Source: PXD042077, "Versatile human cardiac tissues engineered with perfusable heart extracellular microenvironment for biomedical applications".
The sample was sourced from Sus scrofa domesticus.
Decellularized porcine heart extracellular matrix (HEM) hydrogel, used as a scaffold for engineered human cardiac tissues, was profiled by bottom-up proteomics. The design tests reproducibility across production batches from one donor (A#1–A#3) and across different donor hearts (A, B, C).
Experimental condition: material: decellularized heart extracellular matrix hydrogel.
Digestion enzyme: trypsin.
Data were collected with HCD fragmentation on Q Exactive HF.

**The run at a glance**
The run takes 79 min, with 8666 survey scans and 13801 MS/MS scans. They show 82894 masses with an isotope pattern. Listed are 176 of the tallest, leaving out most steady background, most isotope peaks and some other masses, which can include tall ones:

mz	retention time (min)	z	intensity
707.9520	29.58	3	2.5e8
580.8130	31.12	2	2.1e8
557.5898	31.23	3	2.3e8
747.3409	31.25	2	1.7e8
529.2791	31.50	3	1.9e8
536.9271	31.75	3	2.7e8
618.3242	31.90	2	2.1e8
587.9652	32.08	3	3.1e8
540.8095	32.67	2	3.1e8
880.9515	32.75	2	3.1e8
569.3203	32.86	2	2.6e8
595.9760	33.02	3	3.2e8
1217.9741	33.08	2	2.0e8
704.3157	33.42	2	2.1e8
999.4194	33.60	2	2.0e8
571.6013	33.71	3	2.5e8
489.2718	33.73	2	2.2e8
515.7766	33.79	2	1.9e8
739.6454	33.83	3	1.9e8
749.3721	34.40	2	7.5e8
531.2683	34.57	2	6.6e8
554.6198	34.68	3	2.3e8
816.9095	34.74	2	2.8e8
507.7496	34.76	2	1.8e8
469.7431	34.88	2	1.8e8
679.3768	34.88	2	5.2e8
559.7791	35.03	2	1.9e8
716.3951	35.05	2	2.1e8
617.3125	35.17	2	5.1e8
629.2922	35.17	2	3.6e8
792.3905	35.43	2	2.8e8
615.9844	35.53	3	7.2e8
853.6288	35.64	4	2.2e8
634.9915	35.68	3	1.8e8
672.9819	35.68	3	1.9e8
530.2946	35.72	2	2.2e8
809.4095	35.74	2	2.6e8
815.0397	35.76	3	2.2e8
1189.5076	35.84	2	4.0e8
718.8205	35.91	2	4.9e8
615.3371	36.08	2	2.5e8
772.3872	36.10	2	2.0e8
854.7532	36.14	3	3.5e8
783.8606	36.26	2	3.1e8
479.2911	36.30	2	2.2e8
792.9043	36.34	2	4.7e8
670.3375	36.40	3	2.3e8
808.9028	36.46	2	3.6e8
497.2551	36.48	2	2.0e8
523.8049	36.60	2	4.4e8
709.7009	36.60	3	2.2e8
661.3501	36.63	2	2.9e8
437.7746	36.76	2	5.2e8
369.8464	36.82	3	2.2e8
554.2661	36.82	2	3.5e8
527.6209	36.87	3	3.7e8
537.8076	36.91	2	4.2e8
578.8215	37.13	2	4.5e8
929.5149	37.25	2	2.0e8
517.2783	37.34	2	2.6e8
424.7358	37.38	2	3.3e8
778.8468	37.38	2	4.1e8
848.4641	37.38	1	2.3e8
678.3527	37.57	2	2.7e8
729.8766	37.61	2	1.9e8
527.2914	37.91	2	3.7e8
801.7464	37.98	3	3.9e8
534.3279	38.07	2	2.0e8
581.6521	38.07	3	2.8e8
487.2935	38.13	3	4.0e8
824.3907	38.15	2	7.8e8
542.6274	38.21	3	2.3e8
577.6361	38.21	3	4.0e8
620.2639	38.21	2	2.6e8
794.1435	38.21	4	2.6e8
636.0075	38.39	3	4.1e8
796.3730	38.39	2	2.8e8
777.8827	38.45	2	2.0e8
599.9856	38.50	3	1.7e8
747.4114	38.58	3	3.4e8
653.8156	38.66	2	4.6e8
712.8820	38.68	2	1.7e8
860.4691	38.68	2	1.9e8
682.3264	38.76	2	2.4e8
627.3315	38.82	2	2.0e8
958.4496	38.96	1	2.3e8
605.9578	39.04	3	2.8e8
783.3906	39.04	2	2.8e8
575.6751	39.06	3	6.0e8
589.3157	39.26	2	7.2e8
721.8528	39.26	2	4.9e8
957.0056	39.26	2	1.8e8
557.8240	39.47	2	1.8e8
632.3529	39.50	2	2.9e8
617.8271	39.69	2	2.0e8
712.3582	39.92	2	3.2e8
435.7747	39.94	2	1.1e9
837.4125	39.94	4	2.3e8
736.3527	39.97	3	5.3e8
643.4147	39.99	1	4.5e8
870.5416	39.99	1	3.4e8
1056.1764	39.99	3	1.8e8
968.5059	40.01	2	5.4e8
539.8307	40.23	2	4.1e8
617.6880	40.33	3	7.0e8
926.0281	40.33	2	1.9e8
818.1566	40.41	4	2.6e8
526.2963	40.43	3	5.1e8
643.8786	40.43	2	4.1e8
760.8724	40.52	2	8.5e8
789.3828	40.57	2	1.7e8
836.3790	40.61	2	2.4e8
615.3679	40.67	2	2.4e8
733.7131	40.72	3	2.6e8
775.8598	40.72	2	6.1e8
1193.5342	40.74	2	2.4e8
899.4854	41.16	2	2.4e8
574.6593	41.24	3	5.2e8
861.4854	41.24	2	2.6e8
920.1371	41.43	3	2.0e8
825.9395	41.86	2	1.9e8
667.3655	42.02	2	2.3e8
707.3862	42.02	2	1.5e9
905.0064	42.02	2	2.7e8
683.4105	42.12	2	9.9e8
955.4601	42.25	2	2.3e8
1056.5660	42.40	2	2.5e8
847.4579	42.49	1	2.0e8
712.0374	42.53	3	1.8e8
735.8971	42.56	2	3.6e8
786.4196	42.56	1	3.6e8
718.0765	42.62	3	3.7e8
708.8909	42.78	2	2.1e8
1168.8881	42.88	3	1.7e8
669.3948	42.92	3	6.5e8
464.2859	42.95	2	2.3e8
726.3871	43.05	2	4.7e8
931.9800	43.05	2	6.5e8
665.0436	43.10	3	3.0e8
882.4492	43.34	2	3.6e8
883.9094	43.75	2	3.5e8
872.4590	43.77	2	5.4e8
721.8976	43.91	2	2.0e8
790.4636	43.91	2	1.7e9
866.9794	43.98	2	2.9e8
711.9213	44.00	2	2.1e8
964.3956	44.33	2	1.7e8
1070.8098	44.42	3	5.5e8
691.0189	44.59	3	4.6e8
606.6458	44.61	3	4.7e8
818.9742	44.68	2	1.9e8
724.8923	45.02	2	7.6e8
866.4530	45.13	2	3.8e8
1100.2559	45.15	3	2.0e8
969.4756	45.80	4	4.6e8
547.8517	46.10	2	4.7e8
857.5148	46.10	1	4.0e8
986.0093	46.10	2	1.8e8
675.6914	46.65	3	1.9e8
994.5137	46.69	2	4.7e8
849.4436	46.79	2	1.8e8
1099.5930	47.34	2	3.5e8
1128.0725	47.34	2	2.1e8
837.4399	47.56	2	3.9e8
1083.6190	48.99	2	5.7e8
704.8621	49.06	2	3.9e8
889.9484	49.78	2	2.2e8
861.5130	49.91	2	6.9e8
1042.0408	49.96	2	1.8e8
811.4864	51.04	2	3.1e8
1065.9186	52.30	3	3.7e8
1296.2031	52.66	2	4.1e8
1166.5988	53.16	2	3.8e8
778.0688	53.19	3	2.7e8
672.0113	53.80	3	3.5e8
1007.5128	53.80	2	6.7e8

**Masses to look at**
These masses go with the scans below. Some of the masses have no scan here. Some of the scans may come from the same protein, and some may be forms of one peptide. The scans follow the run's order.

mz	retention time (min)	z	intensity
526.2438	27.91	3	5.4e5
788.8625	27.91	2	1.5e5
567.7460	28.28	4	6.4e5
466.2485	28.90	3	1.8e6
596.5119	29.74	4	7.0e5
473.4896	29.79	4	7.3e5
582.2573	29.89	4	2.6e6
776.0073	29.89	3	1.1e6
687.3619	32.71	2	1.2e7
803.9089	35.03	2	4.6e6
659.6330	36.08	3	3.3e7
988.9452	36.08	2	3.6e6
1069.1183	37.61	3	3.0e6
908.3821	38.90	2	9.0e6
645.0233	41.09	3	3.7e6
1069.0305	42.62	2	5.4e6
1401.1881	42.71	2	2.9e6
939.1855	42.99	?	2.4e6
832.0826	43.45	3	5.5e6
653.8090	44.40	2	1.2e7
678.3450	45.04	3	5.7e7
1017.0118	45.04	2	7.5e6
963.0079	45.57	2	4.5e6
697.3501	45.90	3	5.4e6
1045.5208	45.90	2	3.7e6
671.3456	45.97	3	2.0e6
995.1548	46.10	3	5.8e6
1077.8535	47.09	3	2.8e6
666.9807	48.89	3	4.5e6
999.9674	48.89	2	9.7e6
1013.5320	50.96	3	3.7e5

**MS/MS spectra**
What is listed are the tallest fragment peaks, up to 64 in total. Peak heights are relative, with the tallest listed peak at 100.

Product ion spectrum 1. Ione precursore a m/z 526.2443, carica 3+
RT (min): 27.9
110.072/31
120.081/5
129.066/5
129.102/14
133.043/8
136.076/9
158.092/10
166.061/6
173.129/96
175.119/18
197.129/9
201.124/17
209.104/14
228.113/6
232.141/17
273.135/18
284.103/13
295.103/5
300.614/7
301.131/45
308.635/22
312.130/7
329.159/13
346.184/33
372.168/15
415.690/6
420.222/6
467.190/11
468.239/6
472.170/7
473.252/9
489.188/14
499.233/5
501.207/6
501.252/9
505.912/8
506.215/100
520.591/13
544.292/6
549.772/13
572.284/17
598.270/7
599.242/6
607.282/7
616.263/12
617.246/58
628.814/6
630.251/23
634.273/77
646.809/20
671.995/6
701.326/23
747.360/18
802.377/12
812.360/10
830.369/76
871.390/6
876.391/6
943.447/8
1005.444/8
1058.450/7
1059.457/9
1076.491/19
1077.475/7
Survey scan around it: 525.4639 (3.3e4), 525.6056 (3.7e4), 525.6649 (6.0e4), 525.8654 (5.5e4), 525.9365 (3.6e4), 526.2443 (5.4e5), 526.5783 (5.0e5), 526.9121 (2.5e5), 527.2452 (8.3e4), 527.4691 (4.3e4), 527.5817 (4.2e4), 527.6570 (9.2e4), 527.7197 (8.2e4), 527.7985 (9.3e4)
Peptide: TVYHAEEIQC(cam)NGR 0.99
Protein: Cysteine and glycine rich protein 3 (CSRP3, F6Q6A7)
Labelled peaks: 110.07 is imm. H, 133.04 is imm. C(cam), 136.08 is imm. Y, 158.09 is y(1)-NH3, 173.13 is a(2), 175.12 is y(1), 201.12 is b(2), 209.10 is internal HA, 232.14 is y(2), 273.14 is internal YH-CO, 301.13 is internal YH, 329.16 is y(3)-NH3, 346.18 is y(3), 372.17 is internal YHA, 415.69 is b(7)++, 467.19 is internal HAEE, 489.19 is y(4)-NH3, 501.21 is internal YHAE, 506.22 is y(4), 544.29 is a(5), 572.28 is b(5), 598.27 is y(10)-H2O++, 617.25 is y(5)-NH3, 634.27 is y(5), 701.33 is b(6), 747.36 is y(6), 802.38 is a(7), 812.36 is b(7)-H2O, 830.37 is b(7), 943.45 is b(8), 1005.44 is y(8), 1059.46 is y(9)-NH3

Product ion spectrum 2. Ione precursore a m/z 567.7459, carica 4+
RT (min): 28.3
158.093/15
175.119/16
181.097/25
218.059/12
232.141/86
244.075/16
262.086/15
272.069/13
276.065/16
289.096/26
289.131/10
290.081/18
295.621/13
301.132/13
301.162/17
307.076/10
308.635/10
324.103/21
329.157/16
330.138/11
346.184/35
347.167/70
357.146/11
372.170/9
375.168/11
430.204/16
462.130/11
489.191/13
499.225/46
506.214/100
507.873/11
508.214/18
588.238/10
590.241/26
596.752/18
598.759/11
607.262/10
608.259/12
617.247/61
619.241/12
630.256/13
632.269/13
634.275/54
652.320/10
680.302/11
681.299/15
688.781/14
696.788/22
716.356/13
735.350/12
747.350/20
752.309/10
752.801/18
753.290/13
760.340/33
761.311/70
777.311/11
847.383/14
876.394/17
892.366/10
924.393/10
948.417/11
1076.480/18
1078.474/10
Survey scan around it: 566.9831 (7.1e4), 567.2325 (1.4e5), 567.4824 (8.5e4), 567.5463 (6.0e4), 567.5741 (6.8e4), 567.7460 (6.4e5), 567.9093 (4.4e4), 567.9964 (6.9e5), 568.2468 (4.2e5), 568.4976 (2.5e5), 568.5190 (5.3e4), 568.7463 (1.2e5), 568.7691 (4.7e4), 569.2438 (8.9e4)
Against scan 1, the neutral mass is about 691.24 Da heavier. Shared peaks include that scan's y(1), y(2), y(3), y(4), y(5) and y(6). Shifted by that mass, divided by the ion's charge: scan 1's b(2) to 892.37 (b(8) here), b(7)++ to 761.31 (b(13)++ here).
Peptide: C(cam)GAC(cam)DKTVYHAEEIQC(cam)NGR 0.99
Protein: Cysteine and glycine rich protein 3 (CSRP3, F6Q6A7)
Labelled peaks: 158.09 is y(1)-NH3, 175.12 is y(1), 218.06 is b(2), 232.14 is y(2), 276.07 is internal C(cam)D, 289.10 is b(3), 301.13 is internal YH, 329.16 is y(3)-NH3, 346.18 is y(3), 372.17 is internal YHA, 489.19 is y(4)-NH3, 506.21 is y(4), 507.87 is b(13)+++, 588.24 is b(10)-NH3++, 596.75 is b(10)++, 598.76 is y(10)-NH3++, 607.26 is y(10)++, 617.25 is y(5)-NH3, 632.27 is b(11)++, 634.28 is y(5), 680.30 is y(11)-NH3++, 696.79 is b(12)++, 747.35 is y(6), 752.31 is b(13)-H2O++, 752.80 is b(13)-NH3++, 761.31 is b(13)++, 876.39 is y(7), 892.37 is b(8), 1076.48 is y(9)

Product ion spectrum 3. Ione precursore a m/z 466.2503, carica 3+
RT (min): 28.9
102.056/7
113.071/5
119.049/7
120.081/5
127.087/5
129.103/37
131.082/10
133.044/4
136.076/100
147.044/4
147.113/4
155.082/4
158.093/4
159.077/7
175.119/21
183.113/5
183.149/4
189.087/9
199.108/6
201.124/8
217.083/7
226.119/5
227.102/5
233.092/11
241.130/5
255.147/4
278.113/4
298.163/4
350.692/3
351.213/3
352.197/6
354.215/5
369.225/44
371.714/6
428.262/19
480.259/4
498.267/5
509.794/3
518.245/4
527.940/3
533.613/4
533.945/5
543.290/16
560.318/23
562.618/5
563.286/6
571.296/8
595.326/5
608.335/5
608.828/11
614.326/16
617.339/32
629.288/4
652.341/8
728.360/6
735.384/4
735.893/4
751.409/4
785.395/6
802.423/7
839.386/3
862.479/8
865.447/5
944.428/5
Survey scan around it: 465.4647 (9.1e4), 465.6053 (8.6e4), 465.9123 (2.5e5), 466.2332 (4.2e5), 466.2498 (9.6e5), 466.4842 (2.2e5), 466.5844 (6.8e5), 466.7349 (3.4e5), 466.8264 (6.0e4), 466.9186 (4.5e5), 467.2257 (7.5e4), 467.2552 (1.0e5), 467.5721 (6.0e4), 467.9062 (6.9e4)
Peptide: YNTRPLGPEPPR 0.99
Protein: Latent-transforming growth factor beta-binding protein 4 (A0A480IJJ4)
Labelled peaks: 102.06 is imm. E, 127.09 is internal GP-CO, 136.08 is imm. Y, 155.08 is internal GP, 158.09 is y(1)-NH3, 175.12 is y(1), 199.11 is internal PE-CO, 227.10 is internal PE, 255.15 is y(2)-NH3, 278.11 is b(2), 298.16 is y(5)++, 351.21 is y(3)-H2O, 352.20 is y(3)-NH3, 369.23 is y(3), 480.26 is y(4)-H2O, 498.27 is y(4), 509.79 is y(9)++, 560.32 is y(10)++, 563.29 is b(10)++, 595.33 is y(5), 608.34 is y(11)-H2O++, 608.83 is y(11)-NH3++, 617.34 is y(11)++, 652.34 is y(6), 785.40 is b(7)-NH3, 802.42 is b(7), 862.48 is y(8)

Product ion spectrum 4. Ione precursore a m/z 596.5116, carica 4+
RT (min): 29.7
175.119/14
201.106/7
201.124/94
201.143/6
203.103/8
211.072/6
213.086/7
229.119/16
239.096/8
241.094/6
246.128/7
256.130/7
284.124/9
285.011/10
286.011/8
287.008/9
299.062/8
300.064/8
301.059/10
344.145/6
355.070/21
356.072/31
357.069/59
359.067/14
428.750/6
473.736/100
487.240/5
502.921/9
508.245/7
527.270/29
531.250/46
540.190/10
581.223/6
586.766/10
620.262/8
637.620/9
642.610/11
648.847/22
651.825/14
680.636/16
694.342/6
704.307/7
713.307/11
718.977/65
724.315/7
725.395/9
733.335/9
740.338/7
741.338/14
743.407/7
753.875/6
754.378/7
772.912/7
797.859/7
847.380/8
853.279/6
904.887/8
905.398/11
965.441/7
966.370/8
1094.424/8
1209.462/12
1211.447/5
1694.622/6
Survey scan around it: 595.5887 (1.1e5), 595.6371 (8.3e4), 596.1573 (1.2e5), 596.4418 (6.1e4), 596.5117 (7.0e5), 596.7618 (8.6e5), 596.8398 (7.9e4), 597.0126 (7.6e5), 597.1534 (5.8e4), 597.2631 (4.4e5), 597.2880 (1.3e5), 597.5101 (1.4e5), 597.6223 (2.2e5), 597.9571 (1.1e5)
Peptide: ATEC(cam)LDVDEC(cam)H(cam)RVPPPC(cam)DR 0.35; or anything else 0.65
Protein: Latent-transforming growth factor beta-binding protein 4 (A0A480IJJ4), if the peptide is right
Labelled peaks: 175.12 is y(1), 284.12 is b(3)-H2O, 724.32 is y(6)-NH3, 740.34 is y(11)++, 741.34 is y(6), 797.86 is y(12)++, 847.38 is y(13)++, 904.89 is y(14)++

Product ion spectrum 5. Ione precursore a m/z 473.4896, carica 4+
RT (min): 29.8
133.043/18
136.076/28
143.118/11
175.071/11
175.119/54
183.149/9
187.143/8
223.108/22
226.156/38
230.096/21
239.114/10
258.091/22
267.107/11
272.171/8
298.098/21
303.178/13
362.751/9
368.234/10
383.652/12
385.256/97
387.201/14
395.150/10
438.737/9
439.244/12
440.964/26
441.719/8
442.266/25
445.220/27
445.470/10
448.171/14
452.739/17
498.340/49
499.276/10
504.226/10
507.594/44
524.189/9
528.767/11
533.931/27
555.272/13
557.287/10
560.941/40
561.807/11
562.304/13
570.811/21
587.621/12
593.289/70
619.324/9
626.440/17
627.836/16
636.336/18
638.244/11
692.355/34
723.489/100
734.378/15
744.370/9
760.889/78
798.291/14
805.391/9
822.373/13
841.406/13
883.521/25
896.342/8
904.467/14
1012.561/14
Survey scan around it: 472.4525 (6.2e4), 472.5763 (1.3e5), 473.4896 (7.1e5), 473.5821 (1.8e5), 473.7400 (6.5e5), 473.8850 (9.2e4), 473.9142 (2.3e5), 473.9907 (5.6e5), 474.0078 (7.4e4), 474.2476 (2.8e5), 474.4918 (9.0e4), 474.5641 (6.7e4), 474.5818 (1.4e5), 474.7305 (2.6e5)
Peptide: LPC(cam)HENQEC(cam)PKLPLR 0.99
Protein: Fibulin-1 (A0A480HZK3)
Labelled peaks: 133.04 is imm. C(cam), 175.12 is y(1), 183.15 is a(2), 226.16 is internal PK, 230.10 is internal PC(cam)-CO, 239.11 is internal HE-CO, 258.09 is internal PC(cam), 267.11 is internal HE, 298.10 is internal C(cam)H, 368.23 is y(3)-NH3, 385.26 is y(3), 395.15 is internal PC(cam)H, 442.27 is y(7)++, 445.22 is y(14)++++, 445.47 is y(14)++++ M+1, 498.34 is y(4), 507.59 is y(12)+++, 560.94 is y(13)+++, 561.81 is y(9)-H2O++, 562.30 is y(9)-NH3++, 570.81 is y(9)++, 593.29 is y(14)+++, 619.32 is y(10)-NH3++, 626.44 is y(5), 627.84 is y(10)++, 692.36 is y(11)++, 723.49 is y(6), 760.89 is y(12)++, 883.52 is y(7), 1012.56 is y(8)

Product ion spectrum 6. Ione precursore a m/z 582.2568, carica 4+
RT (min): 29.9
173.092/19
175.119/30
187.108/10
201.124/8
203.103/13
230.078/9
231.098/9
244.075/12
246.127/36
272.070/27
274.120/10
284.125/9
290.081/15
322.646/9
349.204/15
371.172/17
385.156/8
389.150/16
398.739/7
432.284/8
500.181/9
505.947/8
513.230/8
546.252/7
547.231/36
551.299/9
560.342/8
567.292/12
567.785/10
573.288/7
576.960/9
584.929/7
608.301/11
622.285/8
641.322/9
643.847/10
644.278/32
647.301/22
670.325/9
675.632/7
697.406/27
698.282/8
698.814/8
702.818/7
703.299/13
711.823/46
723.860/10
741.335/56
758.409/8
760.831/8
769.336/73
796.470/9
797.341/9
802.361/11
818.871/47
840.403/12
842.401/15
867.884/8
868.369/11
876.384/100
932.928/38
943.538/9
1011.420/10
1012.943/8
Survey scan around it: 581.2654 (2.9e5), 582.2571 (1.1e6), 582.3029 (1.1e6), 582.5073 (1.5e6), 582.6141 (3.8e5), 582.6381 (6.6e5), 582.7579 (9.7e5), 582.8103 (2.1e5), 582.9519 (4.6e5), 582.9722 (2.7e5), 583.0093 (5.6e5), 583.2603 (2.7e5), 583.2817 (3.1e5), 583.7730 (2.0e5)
Peptide: ATEC(cam)LDVDEC(cam)HRVPPPC(cam)DR 0.99
Protein: Latent-transforming growth factor beta-binding protein 4 (A0A480IJJ4)
Labelled peaks: 173.09 is b(2), 175.12 is y(1), 203.10 is internal TE-CO, 231.10 is internal TE, 272.07 is internal EC(cam)-H2O, 274.12 is y(4)++, 284.13 is b(3)-H2O, 290.08 is internal EC(cam), 322.65 is y(5)++, 371.17 is y(6)++, 389.15 is internal C(cam)LD, 513.23 is y(12)+++, 546.25 is y(13)+++, 547.23 is y(4), 567.29 is y(9)++, 622.29 is y(15)+++, 644.28 is y(5), 647.30 is y(10)++, 675.63 is y(16)+++, 702.82 is y(11)-H2O++, 711.82 is y(11)++, 741.34 is y(6), 760.83 is y(12)-NH3++, 769.34 is y(12)++, 818.87 is y(13)++, 840.40 is y(7), 876.38 is y(14)++, 932.93 is y(15)++, 1012.94 is y(16)++

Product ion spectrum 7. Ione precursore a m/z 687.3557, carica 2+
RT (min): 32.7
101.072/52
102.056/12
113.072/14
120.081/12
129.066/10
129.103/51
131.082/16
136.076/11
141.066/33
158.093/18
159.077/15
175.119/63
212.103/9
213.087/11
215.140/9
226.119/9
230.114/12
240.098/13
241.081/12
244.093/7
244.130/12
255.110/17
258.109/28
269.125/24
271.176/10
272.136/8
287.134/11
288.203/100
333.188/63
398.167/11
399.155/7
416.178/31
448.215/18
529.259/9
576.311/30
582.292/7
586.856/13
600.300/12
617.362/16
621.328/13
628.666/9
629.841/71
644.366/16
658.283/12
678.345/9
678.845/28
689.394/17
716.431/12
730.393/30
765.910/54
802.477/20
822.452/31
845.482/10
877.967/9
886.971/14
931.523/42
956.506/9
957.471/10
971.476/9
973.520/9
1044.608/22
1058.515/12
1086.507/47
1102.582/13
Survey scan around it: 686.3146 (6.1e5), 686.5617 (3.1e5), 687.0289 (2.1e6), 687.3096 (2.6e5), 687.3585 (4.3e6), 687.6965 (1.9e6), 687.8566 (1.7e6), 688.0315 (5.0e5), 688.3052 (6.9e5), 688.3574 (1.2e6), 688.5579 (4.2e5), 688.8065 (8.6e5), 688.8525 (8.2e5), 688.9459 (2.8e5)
Peptide: DREQEVSLEIR 0.99
Protein: Hyaluronan and proteoglycan link protein 3 (HAPLN3, A0A4X1U6R5)
Labelled peaks: 101.07 is imm. Q, 102.06 is imm. E, 158.09 is y(1)-NH3, 175.12 is y(1), 255.11 is b(2)-NH3, 271.18 is y(2)-NH3, 272.14 is b(2), 288.20 is y(2), 600.30 is b(10)++, 617.36 is y(5), 621.33 is y(10)-NH3++, 629.84 is y(10)++, 658.28 is b(5), 678.35 is parent-H2O++, 678.85 is parent-NH3++, 716.43 is y(6), 956.51 is y(8)-NH3, 957.47 is b(8), 1058.52 is a(9), 1086.51 is b(9), 1102.58 is y(9)
Likely interfering peptide: GTQEIAGDDKIELIKDGTR (3+), giving 159.08 is b(2), 287.13 is b(3), 333.19 is y(3), 416.18 is b(4), 448.22 is y(4), 529.26 is b(5), 576.31 is y(5), 689.39 is y(6), 802.48 is y(7), 931.52 is y(8), 1044.61 is y(9)

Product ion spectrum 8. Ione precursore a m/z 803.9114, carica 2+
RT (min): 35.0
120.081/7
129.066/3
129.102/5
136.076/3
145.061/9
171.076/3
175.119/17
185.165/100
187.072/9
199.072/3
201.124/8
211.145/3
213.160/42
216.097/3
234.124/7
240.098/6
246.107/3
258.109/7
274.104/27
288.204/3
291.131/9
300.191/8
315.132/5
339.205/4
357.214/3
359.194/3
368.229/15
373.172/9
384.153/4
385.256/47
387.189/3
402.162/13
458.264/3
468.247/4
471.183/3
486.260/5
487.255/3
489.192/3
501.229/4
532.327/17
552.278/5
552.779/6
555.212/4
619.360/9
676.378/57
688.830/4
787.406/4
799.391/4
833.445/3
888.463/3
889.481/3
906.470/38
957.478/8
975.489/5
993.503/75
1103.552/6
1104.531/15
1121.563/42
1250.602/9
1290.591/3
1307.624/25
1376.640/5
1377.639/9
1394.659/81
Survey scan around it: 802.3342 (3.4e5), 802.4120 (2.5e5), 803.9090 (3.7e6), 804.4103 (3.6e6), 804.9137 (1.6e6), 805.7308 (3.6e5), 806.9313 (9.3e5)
Peptide: VISGEQSTEGSFPLR 0.99
Protein: Latent-transforming growth factor beta-binding protein 1 (LTBP1, A0A8D1U1W6)
Labelled peaks: 120.08 is imm. F, 145.06 is internal SG, 175.12 is y(1), 185.17 is a(2), 187.07 is internal GE, 201.12 is internal IS, 211.15 is internal PL, 213.16 is b(2), 216.10 is internal QS, 240.10 is internal EQ-H2O, 258.11 is internal EQ, 274.10 is internal SGE, 288.20 is y(2), 300.19 is b(3), 315.13 is internal GEQ, 339.21 is b(4)-H2O, 357.21 is b(4), 368.23 is y(3)-NH3, 385.26 is y(3), 387.19 is internal ISGE, 402.16 is internal SGEQ, 458.26 is a(5), 468.25 is b(5)-H2O, 486.26 is b(5), 532.33 is y(4), 552.28 is y(10)-H2O++, 552.78 is y(10)-H2O++ M+1, 619.36 is y(5), 676.38 is y(6), 688.83 is y(13)-H2O++, 787.41 is y(7)-H2O, 888.46 is y(8)-H2O, 906.47 is y(8), 975.49 is y(9)-H2O, 993.50 is y(9), 1103.55 is y(10)-H2O, 1104.53 is y(10)-NH3, 1121.56 is y(10), 1250.60 is y(11), 1290.59 is y(12)-NH3, 1307.62 is y(12), 1376.64 is y(13)-H2O, 1377.64 is y(13)-NH3, 1394.66 is y(13)

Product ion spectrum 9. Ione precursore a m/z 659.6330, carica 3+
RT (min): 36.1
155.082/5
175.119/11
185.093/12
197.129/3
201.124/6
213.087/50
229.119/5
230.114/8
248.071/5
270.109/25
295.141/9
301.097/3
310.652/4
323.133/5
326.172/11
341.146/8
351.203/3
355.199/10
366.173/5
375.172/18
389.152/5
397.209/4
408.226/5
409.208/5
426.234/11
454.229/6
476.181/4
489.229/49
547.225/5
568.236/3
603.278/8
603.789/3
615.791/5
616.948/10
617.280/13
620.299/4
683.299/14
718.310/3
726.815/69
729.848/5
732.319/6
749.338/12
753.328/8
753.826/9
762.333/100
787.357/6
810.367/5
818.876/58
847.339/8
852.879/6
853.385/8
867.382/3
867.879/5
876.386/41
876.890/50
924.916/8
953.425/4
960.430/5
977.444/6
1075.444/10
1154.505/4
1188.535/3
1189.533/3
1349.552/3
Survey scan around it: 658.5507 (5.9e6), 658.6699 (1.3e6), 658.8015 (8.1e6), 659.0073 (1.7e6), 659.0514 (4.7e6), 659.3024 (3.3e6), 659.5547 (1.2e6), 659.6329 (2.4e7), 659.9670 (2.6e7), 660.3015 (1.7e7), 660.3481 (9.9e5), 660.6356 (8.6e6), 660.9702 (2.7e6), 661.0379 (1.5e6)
Peptide: AGPDLASC(cam)LDIDEC(cam)RER 0.99
Protein: Latent-transforming growth factor beta-binding protein 4 (A0A480IJJ4)
Labelled peaks: 155.08 is internal GP, 175.12 is y(1), 185.09 is internal PD-CO, 201.12 is internal DL-CO, 213.09 is internal PD, 229.12 is internal DL, 248.07 is internal SC(cam), 270.11 is internal GPD, 310.65 is y(4)++, 323.13 is b(4)-H2O, 326.17 is internal PDL, 341.15 is b(4), 375.17 is y(5)++, 389.15 is internal C(cam)LD, 397.21 is internal PDLA, 426.23 is a(5), 454.23 is b(5), 476.18 is internal SC(cam)LD, 489.23 is y(7)++, 603.28 is y(9)++, 616.95 is y(15)+++, 617.28 is y(15)+++ M+1, 620.30 is y(4), 683.30 is y(10)++, 726.82 is y(11)++, 749.34 is y(5), 753.33 is y(12)-H2O++, 753.83 is y(12)-NH3++, 762.33 is y(12)++, 810.37 is y(13)-NH3++, 818.88 is y(13)++, 847.34 is y(6)-NH3, 867.38 is y(14)-H2O++, 867.88 is y(14)-NH3++, 876.39 is y(14)++, 876.89 is y(14)++ M+1, 924.92 is y(15)++, 953.43 is y(16)++, 960.43 is y(7)-NH3, 977.44 is y(7), 1075.44 is y(8)-NH3, 1188.54 is y(9)-NH3, 1189.53 is y(9)-NH3 M+1

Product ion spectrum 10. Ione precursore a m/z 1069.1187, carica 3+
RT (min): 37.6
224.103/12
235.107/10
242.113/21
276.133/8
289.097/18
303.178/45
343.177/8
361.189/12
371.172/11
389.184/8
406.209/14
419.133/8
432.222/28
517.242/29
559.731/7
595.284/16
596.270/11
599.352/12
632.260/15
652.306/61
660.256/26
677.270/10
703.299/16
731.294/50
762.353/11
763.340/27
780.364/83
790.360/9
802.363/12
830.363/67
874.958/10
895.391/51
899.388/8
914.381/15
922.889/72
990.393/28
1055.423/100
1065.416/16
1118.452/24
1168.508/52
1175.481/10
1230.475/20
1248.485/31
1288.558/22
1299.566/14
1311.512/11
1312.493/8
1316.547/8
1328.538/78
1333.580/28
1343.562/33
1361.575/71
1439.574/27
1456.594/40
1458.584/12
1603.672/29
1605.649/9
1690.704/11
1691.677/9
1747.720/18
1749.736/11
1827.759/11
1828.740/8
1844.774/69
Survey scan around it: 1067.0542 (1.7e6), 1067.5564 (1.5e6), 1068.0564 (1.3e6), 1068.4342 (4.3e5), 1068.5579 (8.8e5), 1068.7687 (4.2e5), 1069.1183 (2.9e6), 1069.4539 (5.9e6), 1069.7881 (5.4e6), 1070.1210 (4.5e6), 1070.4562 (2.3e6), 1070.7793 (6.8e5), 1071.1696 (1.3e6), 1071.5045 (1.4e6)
Peptide: unidentified

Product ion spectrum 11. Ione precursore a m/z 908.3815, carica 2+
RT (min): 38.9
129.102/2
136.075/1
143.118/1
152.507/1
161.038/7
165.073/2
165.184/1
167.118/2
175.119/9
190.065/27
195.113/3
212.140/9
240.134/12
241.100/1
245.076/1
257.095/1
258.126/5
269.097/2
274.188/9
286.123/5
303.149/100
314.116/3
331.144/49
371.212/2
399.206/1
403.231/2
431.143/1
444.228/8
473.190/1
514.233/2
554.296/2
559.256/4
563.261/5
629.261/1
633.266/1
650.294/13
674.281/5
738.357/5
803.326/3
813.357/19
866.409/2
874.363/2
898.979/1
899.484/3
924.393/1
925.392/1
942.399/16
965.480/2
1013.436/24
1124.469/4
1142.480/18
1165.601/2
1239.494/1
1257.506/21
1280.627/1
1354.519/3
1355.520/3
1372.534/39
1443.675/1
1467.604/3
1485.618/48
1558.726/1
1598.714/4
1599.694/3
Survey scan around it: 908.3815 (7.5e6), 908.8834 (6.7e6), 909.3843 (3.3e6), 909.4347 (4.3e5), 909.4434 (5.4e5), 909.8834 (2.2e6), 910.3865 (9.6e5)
Peptide: no reliable match
A peptide near this m/z would explain some peaks: EKDYDSLVQPGFFDR (2+), giving 175.12 is y(1), 738.36 is y(6), 965.48 is y(8), 1165.60 is y(10), 1280.63 is y(11), 1558.73 is y(13)

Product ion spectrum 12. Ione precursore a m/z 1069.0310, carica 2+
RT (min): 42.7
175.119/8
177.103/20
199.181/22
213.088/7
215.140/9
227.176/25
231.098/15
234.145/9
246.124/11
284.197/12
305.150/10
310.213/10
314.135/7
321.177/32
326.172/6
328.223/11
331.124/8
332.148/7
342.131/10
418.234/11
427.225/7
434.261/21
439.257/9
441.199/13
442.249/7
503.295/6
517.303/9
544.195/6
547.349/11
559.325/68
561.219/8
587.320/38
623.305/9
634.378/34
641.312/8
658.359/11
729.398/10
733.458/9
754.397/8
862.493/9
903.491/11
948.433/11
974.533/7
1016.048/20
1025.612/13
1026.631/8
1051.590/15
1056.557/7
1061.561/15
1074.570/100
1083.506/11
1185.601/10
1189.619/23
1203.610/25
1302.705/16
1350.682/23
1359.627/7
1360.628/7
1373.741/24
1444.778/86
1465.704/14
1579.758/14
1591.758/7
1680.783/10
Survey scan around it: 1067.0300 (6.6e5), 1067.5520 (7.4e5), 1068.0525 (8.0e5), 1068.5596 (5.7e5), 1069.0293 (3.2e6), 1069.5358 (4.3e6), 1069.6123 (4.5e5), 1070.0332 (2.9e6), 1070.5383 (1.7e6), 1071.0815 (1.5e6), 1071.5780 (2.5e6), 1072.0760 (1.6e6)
Peptide: LLTETNDFEPDEVSLLSSK 0.99
Protein: Coiled-coil domain-containing protein 141 (A0A8D0Z1M2)
Labelled peaks: 199.18 is a(2), 227.18 is b(2), 234.15 is y(2), 310.21 is b(3)-H2O, 314.14 is internal TET-H2O, 321.18 is y(3), 328.22 is b(3), 331.12 is internal TND, 332.15 is internal TET, 342.13 is internal EPD, 434.26 is y(4), 439.26 is b(4)-H2O, 441.20 is internal PDEV, 547.35 is y(5), 634.38 is y(6), 641.31 is internal PDEVSL, 733.46 is y(7), 862.49 is y(8), 1056.56 is y(10)-H2O, 1074.57 is y(10), 1185.60 is y(11)-H2O, 1203.61 is y(11), 1350.68 is y(12), 1465.70 is y(13), 1579.76 is y(14), 1680.78 is y(15)

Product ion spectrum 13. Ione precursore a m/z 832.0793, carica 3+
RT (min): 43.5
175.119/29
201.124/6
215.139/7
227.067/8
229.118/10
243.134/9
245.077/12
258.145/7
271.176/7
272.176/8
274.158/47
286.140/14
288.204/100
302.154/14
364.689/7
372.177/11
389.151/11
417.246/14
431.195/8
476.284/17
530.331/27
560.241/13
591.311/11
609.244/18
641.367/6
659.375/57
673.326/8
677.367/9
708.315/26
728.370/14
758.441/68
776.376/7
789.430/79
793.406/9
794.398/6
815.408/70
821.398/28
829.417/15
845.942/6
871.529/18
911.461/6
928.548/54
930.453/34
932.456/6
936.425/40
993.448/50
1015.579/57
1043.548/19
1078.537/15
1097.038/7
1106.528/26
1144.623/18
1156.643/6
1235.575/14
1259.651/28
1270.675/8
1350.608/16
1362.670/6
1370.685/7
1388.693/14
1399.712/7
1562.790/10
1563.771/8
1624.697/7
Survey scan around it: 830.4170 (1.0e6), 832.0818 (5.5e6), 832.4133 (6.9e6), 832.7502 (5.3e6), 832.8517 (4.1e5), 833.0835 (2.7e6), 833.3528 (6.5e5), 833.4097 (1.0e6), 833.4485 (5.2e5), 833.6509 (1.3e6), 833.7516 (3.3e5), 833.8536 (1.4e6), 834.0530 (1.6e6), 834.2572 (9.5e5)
Peptide: YRC(cam)EVIDGLEDESGLVELELR 0.99
Protein: Hyaluronan and proteoglycan link protein 3 (HAPLN3, A0A4X1U6R5)
Labelled peaks: 175.12 is y(1), 201.12 is internal EV-CO, 215.14 is internal LE-CO, 227.07 is internal ED-H2O, 229.12 is internal EV, 243.13 is internal LE, 245.08 is internal ED, 258.15 is internal SGL, 271.18 is y(2)-NH3, 286.14 is internal IDG, 288.20 is y(2), 372.18 is internal ELE, 389.15 is internal C(cam)EV, 417.25 is y(3), 530.33 is y(4), 609.24 is b(4), 641.37 is y(5)-H2O, 659.38 is y(5), 708.32 is b(5), 758.44 is y(6), 793.41 is a(6), 821.40 is b(6), 871.53 is y(7), 928.55 is y(8), 936.43 is b(7), 993.45 is b(8), 1015.58 is y(9), 1078.54 is a(9), 1106.53 is b(9), 1144.62 is y(10), 1235.58 is b(10), 1259.65 is y(11), 1350.61 is b(11), 1370.69 is y(12)-H2O, 1388.69 is y(12)

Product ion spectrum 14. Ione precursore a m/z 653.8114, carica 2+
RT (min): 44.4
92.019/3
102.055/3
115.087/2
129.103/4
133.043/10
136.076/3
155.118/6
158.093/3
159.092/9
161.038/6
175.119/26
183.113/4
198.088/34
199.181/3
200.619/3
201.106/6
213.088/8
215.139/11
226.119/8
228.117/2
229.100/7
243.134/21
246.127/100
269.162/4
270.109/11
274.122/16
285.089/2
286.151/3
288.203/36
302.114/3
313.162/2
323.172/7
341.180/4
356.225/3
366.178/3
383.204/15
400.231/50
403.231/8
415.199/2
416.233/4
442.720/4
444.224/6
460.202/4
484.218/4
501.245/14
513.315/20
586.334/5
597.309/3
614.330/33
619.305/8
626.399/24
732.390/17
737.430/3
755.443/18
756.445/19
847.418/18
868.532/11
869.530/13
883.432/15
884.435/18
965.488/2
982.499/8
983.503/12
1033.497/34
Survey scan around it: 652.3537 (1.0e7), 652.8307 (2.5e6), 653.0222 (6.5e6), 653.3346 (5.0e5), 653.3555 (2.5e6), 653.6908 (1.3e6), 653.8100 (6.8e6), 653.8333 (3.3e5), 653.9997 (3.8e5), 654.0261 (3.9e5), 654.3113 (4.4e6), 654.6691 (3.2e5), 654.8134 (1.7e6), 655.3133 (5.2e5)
Peptide: C(cam)IWDLTDDLR 0.99
Protein: Laminin subunit alpha-4 (A0A4X1V4N3)
Labelled peaks: 133.04 is a(1), 158.09 is y(1)-NH3, 159.09 is imm. W, 175.12 is y(1), 246.13 is a(2), 274.12 is b(2), 288.20 is y(2), 403.23 is y(3), 415.20 is internal IWD, 460.20 is b(3), 619.31 is y(5), 732.39 is y(6), 847.42 is y(7), 1033.50 is y(8)

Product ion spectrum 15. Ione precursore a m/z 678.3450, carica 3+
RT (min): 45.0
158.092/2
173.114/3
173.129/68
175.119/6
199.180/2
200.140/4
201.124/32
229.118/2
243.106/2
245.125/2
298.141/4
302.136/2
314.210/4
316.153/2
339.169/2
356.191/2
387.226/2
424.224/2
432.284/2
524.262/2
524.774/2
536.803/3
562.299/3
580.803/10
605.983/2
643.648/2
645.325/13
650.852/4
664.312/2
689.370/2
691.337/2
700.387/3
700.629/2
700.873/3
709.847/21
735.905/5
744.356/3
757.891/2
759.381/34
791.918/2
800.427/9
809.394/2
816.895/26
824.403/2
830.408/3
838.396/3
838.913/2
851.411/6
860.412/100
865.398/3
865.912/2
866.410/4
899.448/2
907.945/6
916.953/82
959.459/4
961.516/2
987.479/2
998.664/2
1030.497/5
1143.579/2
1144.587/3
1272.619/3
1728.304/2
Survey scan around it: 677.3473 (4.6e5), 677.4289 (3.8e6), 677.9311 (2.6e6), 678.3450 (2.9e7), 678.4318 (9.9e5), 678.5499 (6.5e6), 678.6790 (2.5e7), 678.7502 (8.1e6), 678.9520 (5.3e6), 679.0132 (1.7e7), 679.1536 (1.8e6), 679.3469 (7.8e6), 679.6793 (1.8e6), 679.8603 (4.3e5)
Peptide: SLLSDVEELAERETQASR 0.99
Protein: Laminin subunit alpha-4 (A0A4X1V4N3)
Labelled peaks: 158.09 is y(1)-NH3, 173.13 is a(2), 175.12 is y(1), 201.12 is b(2), 229.12 is internal VE, 245.13 is y(2)-NH3, 298.14 is internal LSD-H2O, 302.14 is internal SDV, 314.21 is b(3), 316.15 is internal LSD, 424.22 is y(7)++, 524.26 is y(9)++, 562.30 is y(5), 580.80 is y(10)++, 645.33 is y(11)++, 691.34 is y(6), 709.85 is y(12)++, 759.38 is y(13)++, 816.90 is y(14)++, 830.41 is y(7)-NH3, 851.41 is y(15)-H2O++, 860.41 is y(15)++, 907.95 is y(16)-H2O++, 916.95 is y(16)++, 959.46 is y(8)-NH3, 1030.50 is y(9)-NH3, 1143.58 is y(10)-NH3, 1144.59 is y(10)-NH3 M+1, 1272.62 is y(11)-NH3

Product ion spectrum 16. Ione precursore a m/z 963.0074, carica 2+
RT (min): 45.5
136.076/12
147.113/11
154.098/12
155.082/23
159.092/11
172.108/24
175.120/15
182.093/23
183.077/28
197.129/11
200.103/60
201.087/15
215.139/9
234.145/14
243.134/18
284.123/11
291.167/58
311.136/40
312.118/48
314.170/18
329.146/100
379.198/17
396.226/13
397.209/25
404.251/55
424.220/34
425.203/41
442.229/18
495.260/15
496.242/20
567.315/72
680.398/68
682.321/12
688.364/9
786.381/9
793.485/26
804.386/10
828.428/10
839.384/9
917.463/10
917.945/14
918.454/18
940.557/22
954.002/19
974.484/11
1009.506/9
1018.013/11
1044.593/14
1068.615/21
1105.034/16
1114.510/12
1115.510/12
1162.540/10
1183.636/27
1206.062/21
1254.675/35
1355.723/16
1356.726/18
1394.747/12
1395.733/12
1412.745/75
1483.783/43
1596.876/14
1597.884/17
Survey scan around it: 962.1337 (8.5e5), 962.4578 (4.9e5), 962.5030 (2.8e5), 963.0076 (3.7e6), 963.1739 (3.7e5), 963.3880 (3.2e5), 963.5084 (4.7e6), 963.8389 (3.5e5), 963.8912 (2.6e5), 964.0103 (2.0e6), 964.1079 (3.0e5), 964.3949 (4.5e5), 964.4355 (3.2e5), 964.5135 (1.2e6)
Peptide: QAELAGTADQFILYLGSK 0.99
Protein: Laminin subunit alpha-4 (A0A4X1V4N3)
Labelled peaks: 136.08 is imm. Y, 147.11 is y(1), 172.11 is a(2), 182.09 is b(2)-H2O, 183.08 is b(2)-NH3, 200.10 is b(2), 201.09 is internal AE, 215.14 is internal EL-CO, 234.15 is y(2), 243.13 is internal EL, 291.17 is y(3), 311.14 is b(3)-H2O, 312.12 is b(3)-NH3, 314.17 is internal AEL, 329.15 is b(3), 404.25 is y(4), 424.22 is b(4)-H2O, 425.20 is b(4)-NH3, 442.23 is b(4), 495.26 is b(5)-H2O, 496.24 is b(5)-NH3, 567.32 is y(5), 680.40 is y(6), 793.49 is y(7), 839.38 is b(9)-H2O, 940.56 is y(8), 954.00 is parent-H2O++, 1068.62 is y(9), 1114.51 is b(11)-H2O, 1115.51 is b(11)-NH3, 1183.64 is y(10), 1254.68 is y(11), 1355.72 is y(12), 1356.73 is y(12) M+1, 1412.75 is y(13), 1483.78 is y(14), 1596.88 is y(15), 1597.88 is y(15) M+1

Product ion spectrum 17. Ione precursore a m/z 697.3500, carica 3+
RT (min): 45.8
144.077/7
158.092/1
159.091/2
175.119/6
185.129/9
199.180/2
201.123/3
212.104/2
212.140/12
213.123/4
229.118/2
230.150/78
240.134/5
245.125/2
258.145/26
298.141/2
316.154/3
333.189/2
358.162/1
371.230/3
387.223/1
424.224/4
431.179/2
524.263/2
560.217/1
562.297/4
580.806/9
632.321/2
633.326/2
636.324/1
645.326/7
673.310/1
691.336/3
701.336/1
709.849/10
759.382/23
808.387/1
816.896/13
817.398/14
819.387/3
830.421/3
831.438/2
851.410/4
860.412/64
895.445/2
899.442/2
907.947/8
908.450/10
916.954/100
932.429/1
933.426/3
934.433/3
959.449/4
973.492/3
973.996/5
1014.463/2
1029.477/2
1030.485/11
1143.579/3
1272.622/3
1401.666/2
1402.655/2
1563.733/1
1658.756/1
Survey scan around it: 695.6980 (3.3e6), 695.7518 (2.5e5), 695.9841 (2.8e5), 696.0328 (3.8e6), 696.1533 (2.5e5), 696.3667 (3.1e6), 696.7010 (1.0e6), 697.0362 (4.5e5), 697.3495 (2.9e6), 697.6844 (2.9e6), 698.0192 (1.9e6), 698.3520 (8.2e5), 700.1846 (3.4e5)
Compared with scan 15, the neutral mass is about 57.01 Da heavier. Shared peaks include that scan's y(9)++, y(10)++, y(11)++, y(12)++, y(13)++, y(14)++, y(15)++ and y(16)++. Shifted by that mass: scan 15's b(2) to 258.15, b(3) to 371.23.
Peptide: (cam)-SLLSDVEELAERETQASR 0.85; or anything else 0.15
Protein: Laminin subunit alpha-4 (A0A4X1V4N3)
Labelled peaks: 158.09 is y(1)-NH3, 175.12 is y(1), 185.13 is internal LA, 201.12 is internal LS, 229.12 is internal VE, 230.15 is a(2), 240.13 is b(2)-H2O, 245.13 is y(2)-NH3, 258.15 is b(2), 333.19 is y(3), 358.16 is internal VEE, 371.23 is b(3), 424.22 is y(7)++, 431.18 is internal SDVE, 524.26 is y(9)++, 562.30 is y(5), 580.81 is y(10)++, 636.32 is y(11)-H2O++, 645.33 is y(11)++, 691.34 is y(6), 701.34 is y(12)-NH3++, 709.85 is y(12)++, 759.38 is y(13)++, 808.39 is y(14)-NH3++, 816.90 is y(14)++, 817.40 is y(14)++ M+1, 851.41 is y(15)-H2O++, 860.41 is y(15)++, 907.95 is y(16)-H2O++, 908.45 is y(16)-H2O++ M+1, 916.95 is y(16)++, 959.45 is y(8)-NH3, 973.49 is y(17)++, 974.00 is y(17)++ M+1, 1030.49 is y(9)-NH3, 1143.58 is y(10)-NH3, 1272.62 is y(11)-NH3, 1401.67 is y(12)-NH3

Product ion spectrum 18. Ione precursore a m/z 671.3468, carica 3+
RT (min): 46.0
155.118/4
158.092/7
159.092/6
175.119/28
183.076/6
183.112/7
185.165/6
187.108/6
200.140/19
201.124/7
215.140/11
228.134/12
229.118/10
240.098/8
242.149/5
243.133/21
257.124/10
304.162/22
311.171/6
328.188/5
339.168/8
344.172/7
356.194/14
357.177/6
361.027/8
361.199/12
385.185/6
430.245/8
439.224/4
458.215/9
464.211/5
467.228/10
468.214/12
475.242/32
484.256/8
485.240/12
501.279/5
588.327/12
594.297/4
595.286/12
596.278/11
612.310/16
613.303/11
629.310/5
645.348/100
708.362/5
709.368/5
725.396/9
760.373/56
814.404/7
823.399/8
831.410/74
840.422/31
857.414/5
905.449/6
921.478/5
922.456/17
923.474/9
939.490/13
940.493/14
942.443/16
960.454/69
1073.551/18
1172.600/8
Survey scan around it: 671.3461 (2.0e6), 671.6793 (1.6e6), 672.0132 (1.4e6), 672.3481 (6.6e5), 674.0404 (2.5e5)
Peptide: NLQQQLDVLEADGLNWR 0.99
Protein: Coiled-coil domain-containing protein 141 (A0A8D0Z1M2)
Labelled peaks: 158.09 is y(1)-NH3, 159.09 is imm. W, 175.12 is y(1), 200.14 is a(2), 201.12 is internal LD-CO, 215.14 is internal LE-CO, 228.13 is b(2), 229.12 is internal LD, 242.15 is internal LQ, 243.13 is internal LE, 257.12 is internal QQ, 328.19 is internal LDV, 339.17 is b(3)-NH3, 344.17 is y(2)-NH3, 356.19 is b(3), 357.18 is internal QLD, 361.20 is y(2), 385.19 is internal QQQ, 458.22 is y(3)-NH3, 467.23 is b(4)-NH3, 475.24 is y(3), 484.26 is b(4), 588.33 is y(4), 594.30 is b(5)-H2O, 595.29 is b(5)-NH3, 612.31 is b(5), 645.35 is y(5), 708.36 is b(6)-NH3, 725.40 is b(6), 760.37 is y(6), 823.40 is b(7)-NH3, 831.41 is y(7), 840.42 is b(7), 921.48 is b(8)-H2O, 922.46 is b(8)-NH3, 939.49 is b(8), 940.49 is y(16)-H2O++, 942.44 is y(8)-H2O, 960.45 is y(8), 1172.60 is y(10)

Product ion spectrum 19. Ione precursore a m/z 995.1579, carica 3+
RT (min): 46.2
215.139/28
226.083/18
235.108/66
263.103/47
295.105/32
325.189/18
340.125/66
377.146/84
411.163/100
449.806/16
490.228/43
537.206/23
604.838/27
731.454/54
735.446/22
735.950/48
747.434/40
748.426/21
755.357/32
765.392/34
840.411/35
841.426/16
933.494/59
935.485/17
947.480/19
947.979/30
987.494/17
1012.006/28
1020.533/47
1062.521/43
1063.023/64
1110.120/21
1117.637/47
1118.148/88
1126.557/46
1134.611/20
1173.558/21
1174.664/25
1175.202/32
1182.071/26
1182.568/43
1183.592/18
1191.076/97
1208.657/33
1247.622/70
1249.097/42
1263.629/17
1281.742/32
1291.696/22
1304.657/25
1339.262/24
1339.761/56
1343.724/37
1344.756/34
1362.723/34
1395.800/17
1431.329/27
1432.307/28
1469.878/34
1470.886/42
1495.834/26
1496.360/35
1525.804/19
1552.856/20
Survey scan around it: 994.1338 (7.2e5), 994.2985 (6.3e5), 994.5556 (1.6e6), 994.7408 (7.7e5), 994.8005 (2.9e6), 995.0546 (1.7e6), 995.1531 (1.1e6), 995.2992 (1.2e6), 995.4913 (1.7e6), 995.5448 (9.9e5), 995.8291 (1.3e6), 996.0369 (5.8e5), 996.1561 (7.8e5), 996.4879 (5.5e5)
Peptide: DFNLLEQTETLGIGYGC(cam)PEDSLISRR 0.90
Protein: Laminin subunit alpha-4 (A0A4X1V4N3)
Labelled peaks: 235.11 is a(2), 263.10 is b(2), 377.15 is b(3), 490.23 is b(4), 731.45 is y(6), 755.36 is y(13)++, 840.41 is y(15)++, 947.48 is y(17)++, 947.98 is y(17)++ M+1, 1012.01 is y(18)++, 1062.52 is y(19)++, 1063.02 is y(19)++ M+1, 1126.56 is y(20)++, 1173.56 is b(10)-H2O, 1182.07 is y(21)-H2O++, 1182.57 is y(21)-NH3++, 1191.08 is y(21)++, 1247.62 is y(22)++, 1304.66 is b(11)

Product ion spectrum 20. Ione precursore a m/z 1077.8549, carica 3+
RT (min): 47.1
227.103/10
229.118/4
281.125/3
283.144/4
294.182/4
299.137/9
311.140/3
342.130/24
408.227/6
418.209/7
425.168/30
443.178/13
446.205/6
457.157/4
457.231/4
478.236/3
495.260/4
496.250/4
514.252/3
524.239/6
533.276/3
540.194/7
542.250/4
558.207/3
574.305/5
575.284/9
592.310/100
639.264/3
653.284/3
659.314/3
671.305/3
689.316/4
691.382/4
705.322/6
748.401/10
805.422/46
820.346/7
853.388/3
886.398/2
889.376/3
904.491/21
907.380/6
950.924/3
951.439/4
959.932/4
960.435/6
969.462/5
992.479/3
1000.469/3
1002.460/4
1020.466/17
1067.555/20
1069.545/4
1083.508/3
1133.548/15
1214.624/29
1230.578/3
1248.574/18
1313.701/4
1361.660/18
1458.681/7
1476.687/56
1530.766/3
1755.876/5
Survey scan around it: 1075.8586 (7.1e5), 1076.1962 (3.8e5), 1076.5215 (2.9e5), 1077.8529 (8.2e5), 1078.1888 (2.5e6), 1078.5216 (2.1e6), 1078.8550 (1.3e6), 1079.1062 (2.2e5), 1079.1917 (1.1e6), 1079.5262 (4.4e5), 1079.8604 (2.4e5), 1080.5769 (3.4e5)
Peptide: KGEFAGDDSLLDLDPEDTVFYVGGVPSNFK 0.99
Protein: Laminin subunit alpha-4 (A0A4X1V4N3)
Labelled peaks: 227.10 is internal PE, 229.12 is internal LD, 281.13 is internal PSN-H2O, 283.14 is internal FY-CO, 294.18 is y(2), 299.14 is internal PSN, 311.14 is internal FY, 342.13 is internal DPE, 408.23 is y(3), 443.18 is internal PEDT, 446.21 is internal PSNF, 457.16 is internal DPED, 457.23 is internal LDLD, 478.24 is y(4)-NH3, 495.26 is y(4), 533.28 is b(5), 542.25 is internal PEDTV, 574.31 is y(5)-H2O, 575.28 is y(5)-NH3, 592.31 is y(5), 689.32 is internal PEDTVF, 691.38 is y(6), 705.32 is b(7), 748.40 is y(7), 805.42 is y(8), 820.35 is b(8), 889.38 is b(9)-H2O, 904.49 is y(9), 907.38 is b(9), 950.92 is b(18)-H2O++, 959.93 is b(18)++, 960.44 is b(18)++ M+1, 1000.47 is b(19)-H2O++, 1002.46 is b(10)-H2O, 1020.47 is b(10), 1067.56 is y(10), 1133.55 is b(11), 1214.62 is y(11), 1230.58 is b(12)-H2O, 1248.57 is b(12), 1313.70 is y(12), 1361.66 is b(13), 1458.68 is b(14)-H2O, 1476.69 is b(14), 1755.88 is y(16)

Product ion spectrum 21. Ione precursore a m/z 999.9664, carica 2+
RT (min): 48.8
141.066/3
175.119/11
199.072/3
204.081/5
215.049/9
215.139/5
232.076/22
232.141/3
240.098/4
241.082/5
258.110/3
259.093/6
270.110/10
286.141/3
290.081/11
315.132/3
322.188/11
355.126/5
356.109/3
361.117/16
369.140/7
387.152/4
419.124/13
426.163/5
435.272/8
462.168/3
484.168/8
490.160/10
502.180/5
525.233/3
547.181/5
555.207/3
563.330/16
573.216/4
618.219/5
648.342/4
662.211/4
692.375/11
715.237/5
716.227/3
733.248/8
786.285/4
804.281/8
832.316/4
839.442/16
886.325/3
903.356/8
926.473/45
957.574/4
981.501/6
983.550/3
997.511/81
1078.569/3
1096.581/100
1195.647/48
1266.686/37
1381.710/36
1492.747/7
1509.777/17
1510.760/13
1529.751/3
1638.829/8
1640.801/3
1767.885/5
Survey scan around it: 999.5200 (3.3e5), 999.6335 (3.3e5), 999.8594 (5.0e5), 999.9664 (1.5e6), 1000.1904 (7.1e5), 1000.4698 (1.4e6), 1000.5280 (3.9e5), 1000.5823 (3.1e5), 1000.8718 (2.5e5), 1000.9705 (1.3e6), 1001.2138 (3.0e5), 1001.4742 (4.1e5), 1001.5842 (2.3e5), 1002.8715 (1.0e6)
Peptide: AC(cam)EEQDAVVASFEQLFR 0.99
Protein: Hyaluronan and proteoglycan link protein 3 (HAPLN3, A0A4X1U6R5)
Labelled peaks: 175.12 is y(1), 204.08 is a(2), 232.08 is b(2), 240.10 is internal EQ-H2O, 241.08 is internal EE-H2O, 258.11 is internal EQ, 259.09 is internal EE, 286.14 is internal DAV, 290.08 is internal C(cam)E, 315.13 is internal QDA, 322.19 is y(2), 361.12 is b(3), 369.14 is internal EEQ-H2O, 387.15 is internal EEQ, 419.12 is internal C(cam)EE, 435.27 is y(3), 462.17 is a(4), 490.16 is b(4), 502.18 is internal EEQD, 547.18 is internal C(cam)EEQ, 563.33 is y(4), 618.22 is b(5), 692.38 is y(5), 715.24 is b(6)-H2O, 716.23 is b(6)-NH3, 733.25 is b(6), 804.28 is b(7), 839.44 is y(6), 886.33 is b(8)-NH3, 903.36 is b(8), 926.47 is y(7), 997.51 is y(8), 1078.57 is y(9)-H2O, 1096.58 is y(9), 1195.65 is y(10), 1266.69 is y(11), 1381.71 is y(12), 1492.75 is y(13)-NH3, 1509.78 is y(13), 1638.83 is y(14)

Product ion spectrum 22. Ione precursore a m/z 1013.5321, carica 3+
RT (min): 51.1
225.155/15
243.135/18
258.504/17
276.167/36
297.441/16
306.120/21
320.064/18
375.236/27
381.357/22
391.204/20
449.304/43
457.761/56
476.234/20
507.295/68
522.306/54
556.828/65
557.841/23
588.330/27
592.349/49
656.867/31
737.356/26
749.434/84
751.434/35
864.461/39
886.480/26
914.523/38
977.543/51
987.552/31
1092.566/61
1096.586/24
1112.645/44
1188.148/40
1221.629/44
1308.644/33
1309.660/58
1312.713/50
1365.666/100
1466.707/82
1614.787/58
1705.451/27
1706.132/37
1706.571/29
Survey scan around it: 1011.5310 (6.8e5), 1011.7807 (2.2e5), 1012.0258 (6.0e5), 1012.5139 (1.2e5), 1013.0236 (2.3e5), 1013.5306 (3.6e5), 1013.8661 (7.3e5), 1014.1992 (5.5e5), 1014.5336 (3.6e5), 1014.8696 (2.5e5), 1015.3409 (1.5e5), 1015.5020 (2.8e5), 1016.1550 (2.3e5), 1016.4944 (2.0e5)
Peptide: (cam)-KLQPNLYVVAELFTGSEDLDNIFVTR 0.60; or anything else 0.40
Protein: Glycogen debranching enzyme (A0A8D2C351), if the peptide is right
Labelled peaks: 243.14 is internal EL, 276.17 is y(2), 375.24 is y(3), 457.76 is b(7)++, 507.30 is b(8)++, 522.31 is y(4), 556.83 is b(9)++, 592.35 is b(10)++, 656.87 is b(11)++, 749.43 is y(6), 751.43 is b(6), 864.46 is y(7), 914.52 is b(7), 977.54 is y(8), 1092.57 is y(9), 1112.65 is b(9), 1221.63 is y(10), 1308.64 is y(11), 1312.71 is b(11), 1365.67 is y(12), 1466.71 is y(13)

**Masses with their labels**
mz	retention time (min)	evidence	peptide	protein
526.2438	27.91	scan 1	TVYHAEEIQC(cam)NGR	CSRP3
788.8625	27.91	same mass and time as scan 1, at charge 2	TVYHAEEIQC(cam)NGR	CSRP3
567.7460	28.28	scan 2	C(cam)GAC(cam)DKTVYHAEEIQC(cam)NGR	CSRP3
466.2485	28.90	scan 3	YNTRPLGPEPPR	Latent-transforming growth factor beta-binding protein 4 (A0A480IJJ4)
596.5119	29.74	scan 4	ATEC(cam)LDVDEC(cam)H(cam)RVPPPC(cam)DR (only a guess)	Latent-transforming growth factor beta-binding protein 4 (A0A480IJJ4), if the peptide is right
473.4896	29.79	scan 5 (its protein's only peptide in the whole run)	LPC(cam)HENQEC(cam)PKLPLR	Fibulin-1 (A0A480HZK3) (rests on one peptide)
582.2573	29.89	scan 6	ATEC(cam)LDVDEC(cam)HRVPPPC(cam)DR	Latent-transforming growth factor beta-binding protein 4 (A0A480IJJ4)
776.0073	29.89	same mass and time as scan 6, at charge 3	ATEC(cam)LDVDEC(cam)HRVPPPC(cam)DR	Latent-transforming growth factor beta-binding protein 4 (A0A480IJJ4)
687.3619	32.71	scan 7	DREQEVSLEIR	HAPLN3
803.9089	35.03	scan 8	VISGEQSTEGSFPLR	LTBP1
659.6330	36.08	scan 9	AGPDLASC(cam)LDIDEC(cam)RER	Latent-transforming growth factor beta-binding protein 4 (A0A480IJJ4)
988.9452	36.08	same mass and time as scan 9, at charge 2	AGPDLASC(cam)LDIDEC(cam)RER	Latent-transforming growth factor beta-binding protein 4 (A0A480IJJ4)
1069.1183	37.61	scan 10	unlabelled	-
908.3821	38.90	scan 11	unlabelled	-
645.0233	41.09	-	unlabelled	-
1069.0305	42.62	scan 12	LLTETNDFEPDEVSLLSSK	Coiled-coil domain-containing protein 141 (A0A8D0Z1M2)
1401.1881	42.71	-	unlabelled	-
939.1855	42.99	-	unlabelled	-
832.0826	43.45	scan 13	YRC(cam)EVIDGLEDESGLVELELR	HAPLN3
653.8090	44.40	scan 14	C(cam)IWDLTDDLR	Laminin subunit alpha-4 (A0A4X1V4N3)
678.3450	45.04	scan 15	SLLSDVEELAERETQASR	Laminin subunit alpha-4 (A0A4X1V4N3)
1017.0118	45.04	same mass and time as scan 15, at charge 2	SLLSDVEELAERETQASR	Laminin subunit alpha-4 (A0A4X1V4N3)
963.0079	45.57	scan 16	QAELAGTADQFILYLGSK	Laminin subunit alpha-4 (A0A4X1V4N3)
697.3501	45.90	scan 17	(cam)-SLLSDVEELAERETQASR	Laminin subunit alpha-4 (A0A4X1V4N3)
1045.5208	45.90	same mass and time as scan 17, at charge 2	(cam)-SLLSDVEELAERETQASR	Laminin subunit alpha-4 (A0A4X1V4N3)
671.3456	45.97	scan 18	NLQQQLDVLEADGLNWR	Coiled-coil domain-containing protein 141 (A0A8D0Z1M2)
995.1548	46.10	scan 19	DFNLLEQTETLGIGYGC(cam)PEDSLISRR	Laminin subunit alpha-4 (A0A4X1V4N3)
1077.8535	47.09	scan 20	KGEFAGDDSLLDLDPEDTVFYVGGVPSNFK	Laminin subunit alpha-4 (A0A4X1V4N3)
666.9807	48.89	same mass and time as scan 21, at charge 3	AC(cam)EEQDAVVASFEQLFR	HAPLN3
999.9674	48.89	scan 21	AC(cam)EEQDAVVASFEQLFR	HAPLN3
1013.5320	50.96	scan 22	(cam)-KLQPNLYVVAELFTGSEDLDNIFVTR (uncertain)	Glycogen debranching enzyme (A0A8D2C351), if the peptide is right

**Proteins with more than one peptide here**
- Scans 1 and 2: 2 peptides of Cysteine and glycine rich protein 3 (CSRP3, F6Q6A7). These scans cover residues 10-28 of its 200 residues.
- Scans 3, 6 and 9: 3 peptides of Latent-transforming growth factor beta-binding protein 4 (A0A480IJJ4). These scans cover residues 474-485, 632-650 and 959-975 of its 1631 residues. Scan 4 may belong here too.
- Scans 7, 13 and 21: 3 peptides of Hyaluronan and proteoglycan link protein 3 (HAPLN3, A0A4X1U6R5). These scans cover residues 234-244, 254-274 and 297-313 of its 470 residues.
- Scans 12 and 18: 2 peptides of Coiled-coil domain-containing protein 141 (A0A8D0Z1M2). These scans cover residues 521-539 and 867-883 of its 1528 residues.
- Scans 14, 15, 16, 17, 19 and 20: 5 peptides of Laminin subunit alpha-4 (A0A4X1V4N3). These scans cover residues 276-285, 348-365, 872-889, 964-993 and 1212-1237 of its 1824 residues.